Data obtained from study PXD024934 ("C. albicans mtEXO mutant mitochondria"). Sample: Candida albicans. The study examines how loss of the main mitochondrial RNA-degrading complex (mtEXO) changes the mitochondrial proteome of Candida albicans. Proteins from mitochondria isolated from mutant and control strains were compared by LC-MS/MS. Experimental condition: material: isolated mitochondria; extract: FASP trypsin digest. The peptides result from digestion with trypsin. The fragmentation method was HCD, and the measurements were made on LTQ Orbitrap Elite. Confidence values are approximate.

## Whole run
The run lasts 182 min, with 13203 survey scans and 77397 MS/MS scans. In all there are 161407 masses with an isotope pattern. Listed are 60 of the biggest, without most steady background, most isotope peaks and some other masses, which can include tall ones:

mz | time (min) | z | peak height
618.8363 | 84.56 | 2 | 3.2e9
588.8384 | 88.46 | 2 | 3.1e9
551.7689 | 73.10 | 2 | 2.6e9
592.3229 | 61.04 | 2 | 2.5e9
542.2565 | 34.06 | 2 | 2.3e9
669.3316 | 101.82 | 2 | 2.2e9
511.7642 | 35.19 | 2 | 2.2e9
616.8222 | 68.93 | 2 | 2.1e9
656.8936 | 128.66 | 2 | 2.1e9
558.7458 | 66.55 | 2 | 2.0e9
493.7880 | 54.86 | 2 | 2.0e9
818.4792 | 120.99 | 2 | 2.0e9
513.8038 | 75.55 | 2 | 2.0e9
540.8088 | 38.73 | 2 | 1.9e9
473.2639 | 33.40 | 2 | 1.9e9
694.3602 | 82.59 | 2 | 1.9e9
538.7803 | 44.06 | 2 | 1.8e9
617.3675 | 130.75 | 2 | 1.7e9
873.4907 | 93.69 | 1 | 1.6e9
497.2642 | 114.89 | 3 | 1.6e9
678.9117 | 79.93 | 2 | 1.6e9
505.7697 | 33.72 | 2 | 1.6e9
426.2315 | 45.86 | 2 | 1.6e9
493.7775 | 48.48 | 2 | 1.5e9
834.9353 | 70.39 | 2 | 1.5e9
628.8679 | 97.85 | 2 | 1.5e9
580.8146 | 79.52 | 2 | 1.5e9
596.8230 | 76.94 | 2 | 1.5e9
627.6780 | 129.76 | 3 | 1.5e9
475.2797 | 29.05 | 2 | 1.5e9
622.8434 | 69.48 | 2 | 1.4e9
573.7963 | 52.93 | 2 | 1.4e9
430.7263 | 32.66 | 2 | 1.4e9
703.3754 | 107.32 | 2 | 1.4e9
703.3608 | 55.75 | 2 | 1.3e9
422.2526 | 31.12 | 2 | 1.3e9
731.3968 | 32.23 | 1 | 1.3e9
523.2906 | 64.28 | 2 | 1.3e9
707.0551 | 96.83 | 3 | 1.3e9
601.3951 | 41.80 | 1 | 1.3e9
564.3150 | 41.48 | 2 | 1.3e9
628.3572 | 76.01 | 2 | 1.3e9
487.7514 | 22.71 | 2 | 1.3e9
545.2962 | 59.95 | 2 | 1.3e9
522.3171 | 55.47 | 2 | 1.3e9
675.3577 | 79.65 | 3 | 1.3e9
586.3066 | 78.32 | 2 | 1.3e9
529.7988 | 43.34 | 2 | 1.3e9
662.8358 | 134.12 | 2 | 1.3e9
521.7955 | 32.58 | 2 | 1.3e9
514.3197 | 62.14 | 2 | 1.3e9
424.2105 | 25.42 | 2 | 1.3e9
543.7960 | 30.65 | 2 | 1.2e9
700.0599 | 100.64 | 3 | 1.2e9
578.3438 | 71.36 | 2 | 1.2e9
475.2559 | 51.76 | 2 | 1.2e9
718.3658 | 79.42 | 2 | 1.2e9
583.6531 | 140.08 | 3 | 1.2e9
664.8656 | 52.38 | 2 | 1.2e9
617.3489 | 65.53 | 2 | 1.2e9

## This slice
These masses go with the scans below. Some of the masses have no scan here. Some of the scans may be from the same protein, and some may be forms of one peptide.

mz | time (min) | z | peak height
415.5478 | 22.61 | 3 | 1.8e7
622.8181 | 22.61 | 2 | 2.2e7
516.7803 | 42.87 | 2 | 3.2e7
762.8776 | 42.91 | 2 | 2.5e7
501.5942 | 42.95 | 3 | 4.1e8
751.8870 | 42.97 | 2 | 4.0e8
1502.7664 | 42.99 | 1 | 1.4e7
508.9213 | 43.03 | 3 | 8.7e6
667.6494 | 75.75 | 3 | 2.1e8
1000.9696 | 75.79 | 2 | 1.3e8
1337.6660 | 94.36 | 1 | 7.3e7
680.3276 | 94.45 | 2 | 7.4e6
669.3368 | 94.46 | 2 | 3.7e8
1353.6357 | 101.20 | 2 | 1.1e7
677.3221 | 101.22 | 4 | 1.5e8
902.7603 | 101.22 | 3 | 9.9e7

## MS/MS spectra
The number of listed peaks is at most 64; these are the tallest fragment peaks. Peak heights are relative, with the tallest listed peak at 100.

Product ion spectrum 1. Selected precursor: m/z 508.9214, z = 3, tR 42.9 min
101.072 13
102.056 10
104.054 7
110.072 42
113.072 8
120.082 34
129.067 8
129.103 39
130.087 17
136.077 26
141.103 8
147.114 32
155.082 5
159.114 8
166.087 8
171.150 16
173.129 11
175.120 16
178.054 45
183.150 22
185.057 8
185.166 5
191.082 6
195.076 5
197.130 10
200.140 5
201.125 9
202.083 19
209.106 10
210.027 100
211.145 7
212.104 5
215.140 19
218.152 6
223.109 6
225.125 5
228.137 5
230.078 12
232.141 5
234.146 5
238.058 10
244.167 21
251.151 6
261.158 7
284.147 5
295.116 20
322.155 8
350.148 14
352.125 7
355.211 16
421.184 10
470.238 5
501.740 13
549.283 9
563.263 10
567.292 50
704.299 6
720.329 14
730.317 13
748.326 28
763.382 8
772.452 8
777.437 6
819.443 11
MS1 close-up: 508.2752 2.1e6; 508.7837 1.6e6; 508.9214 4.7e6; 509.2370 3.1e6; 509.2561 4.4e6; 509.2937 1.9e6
Candidate sequences: {"DNLQPGTPIPDHAK with a sodium ion in place of a proton (+21.982 Da); the site is not settled": "40%"}
Source protein: Succinate dehydrogenase [ubiquinone] flavoprotein subunit, mitochondrial (SDH12, Q5A1E8), if the peptide is right
Peak labels: 101.07 immonium Q, 110.07 immonium H, 129.10 y1-H2O, 130.09 y1-NH3, 147.11 y1, 200.14 y2-H2O, 201.13 y2-NH3, 218.15 y2, 284.15 y5²⁺, 350.15 int. PDH, 355.21 y3, 421.18 int. PDHA, 470.24 y4, 549.28 y5-H2O, 567.29 y5, 720.33 a7, 730.32 b7-H2O, 748.33 b7, 777.44 y7

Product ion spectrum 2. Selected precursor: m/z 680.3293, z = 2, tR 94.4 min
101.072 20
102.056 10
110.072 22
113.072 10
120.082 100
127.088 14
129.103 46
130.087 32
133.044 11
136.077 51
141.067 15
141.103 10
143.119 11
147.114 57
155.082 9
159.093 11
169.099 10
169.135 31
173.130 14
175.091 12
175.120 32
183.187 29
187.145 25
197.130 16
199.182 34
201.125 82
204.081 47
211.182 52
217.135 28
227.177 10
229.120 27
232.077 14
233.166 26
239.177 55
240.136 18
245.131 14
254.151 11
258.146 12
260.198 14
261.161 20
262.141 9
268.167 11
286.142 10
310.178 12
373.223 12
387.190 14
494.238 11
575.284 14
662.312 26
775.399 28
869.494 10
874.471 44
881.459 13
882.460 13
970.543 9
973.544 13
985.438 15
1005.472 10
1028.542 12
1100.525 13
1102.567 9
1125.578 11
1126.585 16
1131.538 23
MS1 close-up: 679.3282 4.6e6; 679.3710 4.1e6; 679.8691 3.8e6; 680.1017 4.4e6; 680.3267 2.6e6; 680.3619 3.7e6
Candidate sequences: unidentified

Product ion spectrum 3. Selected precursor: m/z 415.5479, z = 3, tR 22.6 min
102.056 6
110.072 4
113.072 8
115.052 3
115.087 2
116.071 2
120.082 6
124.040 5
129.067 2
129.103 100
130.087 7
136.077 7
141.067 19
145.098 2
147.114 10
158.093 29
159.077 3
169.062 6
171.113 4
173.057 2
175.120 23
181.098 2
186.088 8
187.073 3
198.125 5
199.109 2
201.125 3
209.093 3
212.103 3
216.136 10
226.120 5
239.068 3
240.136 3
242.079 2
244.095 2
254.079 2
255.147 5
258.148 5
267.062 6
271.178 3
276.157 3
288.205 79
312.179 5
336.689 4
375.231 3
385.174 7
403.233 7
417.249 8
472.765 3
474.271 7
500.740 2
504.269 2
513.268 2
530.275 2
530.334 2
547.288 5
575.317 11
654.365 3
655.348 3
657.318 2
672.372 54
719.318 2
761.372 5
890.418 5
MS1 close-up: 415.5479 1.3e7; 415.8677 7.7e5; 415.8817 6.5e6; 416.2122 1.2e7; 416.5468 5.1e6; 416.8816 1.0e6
Candidate sequences: {"NAN[Deamidated]GSKPTADIR": "98%"}
Source protein: Succinate dehydrogenase [ubiquinone] flavoprotein subunit, mitochondrial (SDH12, Q5A1E8)
Peak labels: 158.09 a2, 159.08 int. AN[Deamidated]-CO, 169.06 b2-NH3, 171.11 int. PT-CO, 173.06 int. N[Deamidated]G, 175.12 y1, 181.10 int. PT-H2O, 186.09 b2, 187.07 int. AN[Deamidated], 198.13 int. SK-H2O, 199.11 int. PT, 216.14 int. SK, 244.10 int. AN[Deamidated]G, 271.18 y2-NH3, 288.21 y2, 336.69 y6²⁺, 385.17 int. PTAD, 403.23 y3, 472.77 y9²⁺, 474.27 y4, 530.28 y10²⁺, 575.32 y5, 654.37 y6-H2O, 655.35 y6-NH3, 672.37 y6

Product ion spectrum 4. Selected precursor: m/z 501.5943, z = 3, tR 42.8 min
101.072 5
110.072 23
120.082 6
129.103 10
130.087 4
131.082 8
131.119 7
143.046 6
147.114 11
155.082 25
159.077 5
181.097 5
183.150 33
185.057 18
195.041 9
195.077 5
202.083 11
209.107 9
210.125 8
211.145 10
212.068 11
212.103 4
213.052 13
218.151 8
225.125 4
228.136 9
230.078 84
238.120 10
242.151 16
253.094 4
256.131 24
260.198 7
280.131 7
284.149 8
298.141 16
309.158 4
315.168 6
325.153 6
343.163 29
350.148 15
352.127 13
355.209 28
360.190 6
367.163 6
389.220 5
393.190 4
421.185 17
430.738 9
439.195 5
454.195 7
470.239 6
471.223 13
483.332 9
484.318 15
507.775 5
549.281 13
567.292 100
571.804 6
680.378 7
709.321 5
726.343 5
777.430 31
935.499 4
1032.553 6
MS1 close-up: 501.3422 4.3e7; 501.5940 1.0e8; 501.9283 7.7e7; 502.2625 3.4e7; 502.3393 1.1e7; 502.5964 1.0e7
Candidate sequences: {"DNLQPGTPIPDHAK": "99%"}
Source protein: Succinate dehydrogenase [ubiquinone] flavoprotein subunit, mitochondrial (SDH12, Q5A1E8)
Peak labels: 101.07 immonium Q, 110.07 immonium H, 129.10 y1-H2O, 130.09 y1-NH3, 131.08 int. GT-CO, 147.11 y1, 155.08 int. PG, 159.08 int. GT, 183.15 int. PI-CO, 202.08 a2, 211.15 int. PI, 212.07 b2-H2O, 213.05 b2-NH3, 218.15 y2, 228.14 int. NL, 230.08 b2, 238.12 int. PGT-H2O, 242.15 int. LQ, 253.09 int. DH, 256.13 int. PGT, 284.15 y5²⁺, 315.17 a3, 325.15 b3-H2O, 343.16 b3, 350.15 int. PDH, 355.21 y3, 389.22 y7²⁺, 421.19 int. PDHA, 430.74 y8-H2O²⁺, 454.20 b4-NH3, 470.24 y4, 471.22 b4, 507.78 y10-H2O²⁺, 549.28 y5-H2O, 567.29 y5, 571.80 y11-H2O²⁺, 680.38 y6, 709.32 b7-NH3, 726.34 b7, 777.43 y7, 935.50 y9, 1032.55 y10

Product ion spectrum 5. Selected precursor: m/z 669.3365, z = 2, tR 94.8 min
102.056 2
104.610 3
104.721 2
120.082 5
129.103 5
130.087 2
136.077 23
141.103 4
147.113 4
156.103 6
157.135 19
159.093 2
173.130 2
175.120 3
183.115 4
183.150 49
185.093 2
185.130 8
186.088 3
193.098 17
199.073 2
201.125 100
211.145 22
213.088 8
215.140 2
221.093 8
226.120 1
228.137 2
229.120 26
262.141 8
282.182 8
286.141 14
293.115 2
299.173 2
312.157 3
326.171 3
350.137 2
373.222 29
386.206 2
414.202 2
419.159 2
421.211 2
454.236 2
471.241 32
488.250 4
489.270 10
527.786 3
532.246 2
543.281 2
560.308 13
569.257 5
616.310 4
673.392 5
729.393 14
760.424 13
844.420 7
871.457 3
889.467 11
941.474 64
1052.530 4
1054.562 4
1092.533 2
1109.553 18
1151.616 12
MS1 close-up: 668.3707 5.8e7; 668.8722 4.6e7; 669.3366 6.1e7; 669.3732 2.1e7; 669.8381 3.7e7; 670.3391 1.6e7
Candidate sequences: {"DIGYESIANLDK": "99%"}
Source protein: Succinate dehydrogenase [ubiquinone] flavoprotein subunit, mitochondrial (SDH12, Q5A1E8)
Peak labels: 102.06 immonium E, 129.10 y1-H2O, 130.09 y1-NH3, 136.08 immonium Y, 147.11 y1, 201.13 a2, 229.12 b2, 262.14 y2, 286.14 b3, 299.17 int. IAN, 350.14 int. GYE, 386.21 int. SIAN, 414.20 int. ANLD, 489.27 y4, 543.28 y5-NH3, 560.31 y5, 673.39 y6, 760.42 y7, 871.46 y8-H2O, 889.47 y8, 1052.53 y9, 1092.53 y10-NH3, 1109.55 y10
Likely interfering peptide: AIPLPDLQDPTR/2 at m/z 668.37, with 175.12 y1, 185.13 b2, 282.18 b3, 373.22 y3, 488.25 y4, 616.31 y5, 729.39 y6, 844.42 y7, 941.47 y8, 1054.56 y9, 1151.62 y10

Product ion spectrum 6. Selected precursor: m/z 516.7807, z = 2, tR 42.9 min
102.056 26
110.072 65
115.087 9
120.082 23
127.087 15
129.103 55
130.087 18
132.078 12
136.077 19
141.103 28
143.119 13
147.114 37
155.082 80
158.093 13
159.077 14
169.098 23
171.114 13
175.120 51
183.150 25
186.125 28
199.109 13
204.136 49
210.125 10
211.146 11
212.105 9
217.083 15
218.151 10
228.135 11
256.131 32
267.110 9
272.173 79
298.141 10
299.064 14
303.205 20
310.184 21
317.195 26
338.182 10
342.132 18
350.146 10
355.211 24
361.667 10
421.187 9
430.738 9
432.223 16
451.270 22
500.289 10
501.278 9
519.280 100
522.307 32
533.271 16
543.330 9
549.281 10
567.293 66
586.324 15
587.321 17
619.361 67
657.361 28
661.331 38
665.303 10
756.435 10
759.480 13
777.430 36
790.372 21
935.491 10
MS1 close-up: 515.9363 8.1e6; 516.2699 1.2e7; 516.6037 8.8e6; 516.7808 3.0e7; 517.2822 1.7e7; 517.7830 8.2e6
Against scan 4, this peptide measures about 470.21 Da lighter. Recurring here: that scan's y1, y2, y3, y5 and y7. Shifted by that mass: scan 4's b7 to 256.13 (b3 here).
Candidate sequences: {"PGTPIPDHAK": "99%"}
Source protein: Succinate dehydrogenase [ubiquinone] flavoprotein subunit, mitochondrial (SDH12, Q5A1E8)
Peak labels: 110.07 immonium H, 127.09 a2, 129.10 y1-H2O, 130.09 y1-NH3, 147.11 y1, 155.08 b2, 218.15 y2, 228.14 a3, 256.13 b3, 338.18 y3-NH3, 350.15 int. PDH, 355.21 y3, 421.19 int. PDHA, 430.74 y8-H2O²⁺, 549.28 y5-H2O, 567.29 y5, 777.43 y7

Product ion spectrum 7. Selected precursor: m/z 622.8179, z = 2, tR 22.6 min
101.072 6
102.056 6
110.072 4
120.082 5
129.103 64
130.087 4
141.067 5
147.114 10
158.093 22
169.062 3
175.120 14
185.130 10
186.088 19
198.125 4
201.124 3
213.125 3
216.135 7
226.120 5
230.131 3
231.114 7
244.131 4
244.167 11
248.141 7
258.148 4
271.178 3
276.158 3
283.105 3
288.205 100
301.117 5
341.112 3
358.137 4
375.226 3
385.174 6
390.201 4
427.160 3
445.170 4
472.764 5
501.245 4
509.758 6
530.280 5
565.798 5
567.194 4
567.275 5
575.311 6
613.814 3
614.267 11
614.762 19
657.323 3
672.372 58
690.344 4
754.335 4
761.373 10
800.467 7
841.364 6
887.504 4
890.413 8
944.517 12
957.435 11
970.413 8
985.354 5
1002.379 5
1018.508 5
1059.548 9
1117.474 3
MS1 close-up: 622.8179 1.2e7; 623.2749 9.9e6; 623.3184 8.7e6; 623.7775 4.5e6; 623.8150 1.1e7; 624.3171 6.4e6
Same neutral mass as scan 3, at another charge and at about the same time. The peaks in common include that scan's b2, y1, y2, y6, y9²⁺ and y10²⁺.
Candidate sequences: {"NAN[Deamidated]GSKPTADIR": "99%"}
Source protein: Succinate dehydrogenase [ubiquinone] flavoprotein subunit, mitochondrial (SDH12, Q5A1E8)
Peak labels: 158.09 a2, 169.06 b2-NH3, 175.12 y1, 186.09 b2, 198.13 int. SK-H2O, 216.14 int. SK, 271.18 y2-NH3, 283.11 b3-H2O, 288.21 y2, 301.12 b3, 341.11 b4-NH3, 358.14 b4, 385.17 int. PTAD, 427.16 b5-H2O, 445.17 b5, 472.76 y9²⁺, 530.28 y10²⁺, 565.80 y11²⁺, 613.81 p-H2O²⁺, 672.37 y6, 754.34 b8-NH3, 800.47 y7, 887.50 y8, 944.52 y9, 957.44 b10, 1059.55 y10

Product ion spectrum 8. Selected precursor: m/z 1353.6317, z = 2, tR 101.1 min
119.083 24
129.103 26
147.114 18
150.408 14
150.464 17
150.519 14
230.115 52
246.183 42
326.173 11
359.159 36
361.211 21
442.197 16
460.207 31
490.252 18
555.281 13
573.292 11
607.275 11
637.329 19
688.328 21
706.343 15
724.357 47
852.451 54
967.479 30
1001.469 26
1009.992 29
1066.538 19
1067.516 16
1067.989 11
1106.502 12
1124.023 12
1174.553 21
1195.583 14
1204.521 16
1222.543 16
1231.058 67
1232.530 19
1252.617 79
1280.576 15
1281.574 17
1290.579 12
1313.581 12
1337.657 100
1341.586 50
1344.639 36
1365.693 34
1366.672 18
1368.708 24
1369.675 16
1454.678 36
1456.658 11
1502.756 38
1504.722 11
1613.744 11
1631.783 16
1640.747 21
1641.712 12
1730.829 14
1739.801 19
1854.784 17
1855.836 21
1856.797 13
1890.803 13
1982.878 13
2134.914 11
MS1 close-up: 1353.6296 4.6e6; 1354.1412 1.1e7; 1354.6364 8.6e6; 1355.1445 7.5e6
Candidate sequences: {"TQETLDQC[Carbamidomethyl]VEHIGEVDKSFEDVK": "90%"}
Source protein: Succinate dehydrogenase [ubiquinone] flavoprotein subunit, mitochondrial (SDH12, Q5A1E8)
Peak labels: 129.10 y1-H2O, 147.11 y1, 230.12 b2, 246.18 y2, 359.16 b3, 361.21 y3, 442.20 b4-H2O, 460.21 b4, 490.25 y4, 555.28 b5-H2O, 573.29 b5, 637.33 y5, 688.33 b6, 706.34 y6-H2O, 724.36 y6, 852.45 y7, 967.48 y8, 1001.47 y17-NH3²⁺, 1009.99 y17²⁺, 1066.54 y9, 1067.52 y18²⁺, 1124.02 y19²⁺, 1174.55 y20²⁺, 1195.58 y10, 1204.52 b10, 1222.54 b21-NH3²⁺, 1231.06 b21²⁺, 1252.62 y11, 1280.58 b22²⁺, 1313.58 a11, 1341.59 b11, 1344.64 p-H2O²⁺, 1365.69 y12, 1454.68 b12, 1502.76 y13, 1631.78 y14, 1640.75 b14, 1730.83 y15, 1739.80 b15, 1982.88 b17

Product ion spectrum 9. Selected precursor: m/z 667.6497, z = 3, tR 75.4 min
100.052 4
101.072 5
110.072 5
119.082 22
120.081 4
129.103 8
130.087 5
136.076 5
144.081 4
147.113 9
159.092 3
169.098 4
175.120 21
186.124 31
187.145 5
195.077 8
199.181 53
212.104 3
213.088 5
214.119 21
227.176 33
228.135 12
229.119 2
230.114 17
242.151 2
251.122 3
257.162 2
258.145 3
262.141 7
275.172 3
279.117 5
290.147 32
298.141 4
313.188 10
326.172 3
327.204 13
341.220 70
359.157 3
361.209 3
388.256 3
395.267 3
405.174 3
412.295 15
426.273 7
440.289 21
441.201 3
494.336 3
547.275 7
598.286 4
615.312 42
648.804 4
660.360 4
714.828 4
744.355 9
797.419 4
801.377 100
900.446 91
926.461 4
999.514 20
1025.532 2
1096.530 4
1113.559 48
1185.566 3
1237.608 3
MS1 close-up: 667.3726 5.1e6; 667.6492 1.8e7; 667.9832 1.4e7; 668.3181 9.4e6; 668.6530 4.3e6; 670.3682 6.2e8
Compared with scan 8, the neutral mass is about 705.32 Da lighter. Recurring here: scan 8's b2, b3 and y1. Shifted by that mass: that scan's y9 to 361.21 (y3 here), y12 to 660.36 (y6 here), y13 to 797.42 (y7 here), y14 to 926.46 (y8 here).
Candidate sequences: {"TQETLDQC[Carbamidomethyl]VEHIGEVDK": "90%"}
Source protein: Succinate dehydrogenase [ubiquinone] flavoprotein subunit, mitochondrial (SDH12, Q5A1E8)
Peak labels: 101.07 immonium Q, 110.07 immonium H, 129.10 y1-H2O, 130.09 y1-NH3, 147.11 y1, 212.10 b2-H2O, 213.09 b2-NH3, 230.11 b2, 262.14 y2, 359.16 b3, 361.21 y3, 547.28 y5, 648.80 y11-NH3²⁺, 660.36 y6, 714.83 y12²⁺, 797.42 y7, 926.46 y8, 1025.53 y9, 1185.57 y10

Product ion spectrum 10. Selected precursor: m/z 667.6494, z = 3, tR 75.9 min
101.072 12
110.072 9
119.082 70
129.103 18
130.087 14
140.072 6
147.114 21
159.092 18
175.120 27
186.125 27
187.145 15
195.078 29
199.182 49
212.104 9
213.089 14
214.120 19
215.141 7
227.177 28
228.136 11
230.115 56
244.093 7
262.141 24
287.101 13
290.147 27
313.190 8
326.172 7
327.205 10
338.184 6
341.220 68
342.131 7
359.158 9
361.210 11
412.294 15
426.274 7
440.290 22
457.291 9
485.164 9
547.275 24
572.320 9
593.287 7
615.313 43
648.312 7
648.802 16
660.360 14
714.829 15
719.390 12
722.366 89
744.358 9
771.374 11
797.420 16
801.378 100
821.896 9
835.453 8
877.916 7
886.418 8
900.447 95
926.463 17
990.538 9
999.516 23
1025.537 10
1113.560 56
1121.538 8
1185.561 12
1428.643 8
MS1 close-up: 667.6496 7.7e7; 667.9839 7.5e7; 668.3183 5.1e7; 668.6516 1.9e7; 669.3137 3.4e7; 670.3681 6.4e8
The same precursor as scan 9. Recurring here: that scan's y3, y5, y6, y7, y8, y9, y10 and y12²⁺.
Candidate sequences: {"TQETLDQC[Carbamidomethyl]VEHIGEVDK": "99%"}
Source protein: Succinate dehydrogenase [ubiquinone] flavoprotein subunit, mitochondrial (SDH12, Q5A1E8)
Peak labels: 101.07 immonium Q, 110.07 immonium H, 129.10 y1-H2O, 130.09 y1-NH3, 147.11 y1, 212.10 b2-H2O, 213.09 b2-NH3, 230.12 b2, 262.14 y2, 342.13 b3-NH3, 359.16 b3, 361.21 y3, 547.28 y5, 593.29 y10²⁺, 648.31 y11-H2O²⁺, 648.80 y11-NH3²⁺, 660.36 y6, 714.83 y12²⁺, 771.37 y13²⁺, 797.42 y7, 821.90 y14²⁺, 886.42 y15²⁺, 926.46 y8, 1025.54 y9, 1185.56 y10, 1428.64 y12

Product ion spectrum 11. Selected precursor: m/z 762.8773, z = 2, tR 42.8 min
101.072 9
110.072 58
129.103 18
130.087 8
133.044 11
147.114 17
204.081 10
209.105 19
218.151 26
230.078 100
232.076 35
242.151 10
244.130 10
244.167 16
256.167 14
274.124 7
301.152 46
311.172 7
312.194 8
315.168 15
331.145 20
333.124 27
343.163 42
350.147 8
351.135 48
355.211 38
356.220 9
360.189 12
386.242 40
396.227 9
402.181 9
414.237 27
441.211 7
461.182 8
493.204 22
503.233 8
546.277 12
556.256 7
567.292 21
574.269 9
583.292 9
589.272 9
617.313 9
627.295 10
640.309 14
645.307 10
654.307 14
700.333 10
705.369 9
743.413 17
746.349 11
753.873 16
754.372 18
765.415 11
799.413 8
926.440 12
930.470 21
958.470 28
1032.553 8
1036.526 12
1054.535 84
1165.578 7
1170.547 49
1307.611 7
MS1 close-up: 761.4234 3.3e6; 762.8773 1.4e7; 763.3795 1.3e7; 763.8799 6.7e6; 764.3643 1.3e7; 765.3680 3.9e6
Compared with scan 4, this peptide measures about 21.98 Da heavier. Recurring here: scan 4's b2, b3, y1, y2 and y3. Shifted by that mass: scan 4's y5 to 589.27, y7 to 799.41, y10 to 1054.54.
Candidate sequences: {"DNLQPGTPIPDHAK with a sodium ion in place of a proton (+21.982 Da); the site is not settled": "90%"}
Source protein: Succinate dehydrogenase [ubiquinone] flavoprotein subunit, mitochondrial (SDH12, Q5A1E8)
Peak labels: 101.07 immonium Q, 110.07 immonium H, 129.10 y1-H2O, 130.09 y1-NH3, 147.11 y1, 209.11 int. HA, 218.15 y2, 230.08 b2, 242.15 int. LQ, 312.19 int. TPI, 315.17 a3, 343.16 b3, 355.21 y3, 396.23 int. LQPG, 583.29 y11-NH3²⁺, 589.27 y5, 645.31 b12-H2O²⁺, 654.31 b12²⁺, 705.37 y13²⁺, 753.87 p-H2O²⁺, 754.37 p-NH3²⁺, 799.41 y7, 1036.53 y10-H2O, 1054.54 y10, 1165.58 y11-NH3, 1170.55 b11, 1307.61 b12

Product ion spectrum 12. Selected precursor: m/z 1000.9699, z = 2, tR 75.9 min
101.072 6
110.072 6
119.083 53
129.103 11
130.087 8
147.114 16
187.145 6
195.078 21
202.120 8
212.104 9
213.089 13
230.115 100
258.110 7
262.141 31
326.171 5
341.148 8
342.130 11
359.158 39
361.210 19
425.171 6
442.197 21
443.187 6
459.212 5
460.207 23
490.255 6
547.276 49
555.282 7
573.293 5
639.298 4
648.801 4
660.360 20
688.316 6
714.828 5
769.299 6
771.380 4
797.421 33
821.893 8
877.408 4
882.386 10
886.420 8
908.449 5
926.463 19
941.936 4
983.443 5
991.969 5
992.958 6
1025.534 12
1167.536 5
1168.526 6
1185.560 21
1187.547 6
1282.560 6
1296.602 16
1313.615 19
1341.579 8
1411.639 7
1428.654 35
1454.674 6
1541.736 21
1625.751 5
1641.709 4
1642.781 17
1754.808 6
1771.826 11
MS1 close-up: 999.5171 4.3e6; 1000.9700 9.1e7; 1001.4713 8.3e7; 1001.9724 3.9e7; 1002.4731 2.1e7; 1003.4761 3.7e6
Same neutral mass as scan 10, in a different charge state and at about the same time. The peaks in common include scan 10's y8, y9, y10, y12, y12²⁺, y13²⁺, y14²⁺ and y15²⁺.
Candidate sequences: {"TQETLDQC[Carbamidomethyl]VEHIGEVDK": "99%"}
Source protein: Succinate dehydrogenase [ubiquinone] flavoprotein subunit, mitochondrial (SDH12, Q5A1E8)
Peak labels: 101.07 immonium Q, 110.07 immonium H, 129.10 y1-H2O, 130.09 y1-NH3, 147.11 y1, 202.12 a2, 212.10 b2-H2O, 213.09 b2-NH3, 230.12 b2, 258.11 int. QE, 262.14 y2, 341.15 b3-H2O, 342.13 b3-NH3, 359.16 b3, 361.21 y3, 442.20 b4-H2O, 459.21 int. ETLD, 460.21 b4, 490.26 y4, 547.28 y5, 555.28 b5-H2O, 573.29 b5, 648.80 y11-NH3²⁺, 660.36 y6, 688.32 b6, 714.83 y12²⁺, 771.38 y13²⁺, 797.42 y7, 821.89 y14²⁺, 877.41 y15-H2O²⁺, 886.42 y15²⁺, 908.45 y8-H2O, 926.46 y8, 941.94 y16-NH3²⁺, 991.97 p-H2O²⁺, 1025.53 y9, 1168.53 y10-NH3, 1185.56 y10, 1296.60 y11-NH3, 1313.62 y11, 1341.58 b11, 1411.64 y12-NH3, 1428.65 y12, 1454.67 b12, 1541.74 y13, 1625.75 y14-NH3, 1642.78 y14, 1754.81 y15-NH3, 1771.83 y15

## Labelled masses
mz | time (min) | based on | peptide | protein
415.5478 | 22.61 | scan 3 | NAN[Deamidated]GSKPTADIR | SDH12
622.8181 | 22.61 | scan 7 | NAN[Deamidated]GSKPTADIR | SDH12
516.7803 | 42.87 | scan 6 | PGTPIPDHAK | SDH12
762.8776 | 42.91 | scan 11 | DNLQPGTPIPDHAK, carrying a sodium ion in place of a proton (+21.982 Da) at an undetermined site | SDH12
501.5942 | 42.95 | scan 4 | DNLQPGTPIPDHAK | SDH12
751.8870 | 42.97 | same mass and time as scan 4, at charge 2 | DNLQPGTPIPDHAK | SDH12
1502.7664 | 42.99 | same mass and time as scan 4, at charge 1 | DNLQPGTPIPDHAK | SDH12
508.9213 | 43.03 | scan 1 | DNLQPGTPIPDHAK and a sodium ion in place of a proton (+21.982 Da), position not fixed by the fragments (only a guess) | SDH12, if the peptide is right
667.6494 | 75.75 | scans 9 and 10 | TQETLDQC[Carbamidomethyl]VEHIGEVDK | SDH12
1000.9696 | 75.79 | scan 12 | TQETLDQC[Carbamidomethyl]VEHIGEVDK | SDH12
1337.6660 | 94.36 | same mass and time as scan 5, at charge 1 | DIGYESIANLDK | SDH12
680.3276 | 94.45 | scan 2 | unlabelled | -
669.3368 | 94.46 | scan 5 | DIGYESIANLDK | SDH12
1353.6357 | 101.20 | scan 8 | TQETLDQC[Carbamidomethyl]VEHIGEVDKSFEDVK | SDH12
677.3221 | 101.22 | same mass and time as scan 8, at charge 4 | TQETLDQC[Carbamidomethyl]VEHIGEVDKSFEDVK | SDH12
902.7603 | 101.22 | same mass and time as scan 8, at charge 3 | TQETLDQC[Carbamidomethyl]VEHIGEVDKSFEDVK | SDH12

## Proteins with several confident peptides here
- Scans 3, 4, 5, 6, 7, 8, 9, 10, 11 and 12: 6 peptides of Succinate dehydrogenase [ubiquinone] flavoprotein subunit, mitochondrial (SDH12, Q5A1E8). These scans cover residues 467-492, 495-506 and 522-544 of its 641 residues. Scan 1 may belong here too.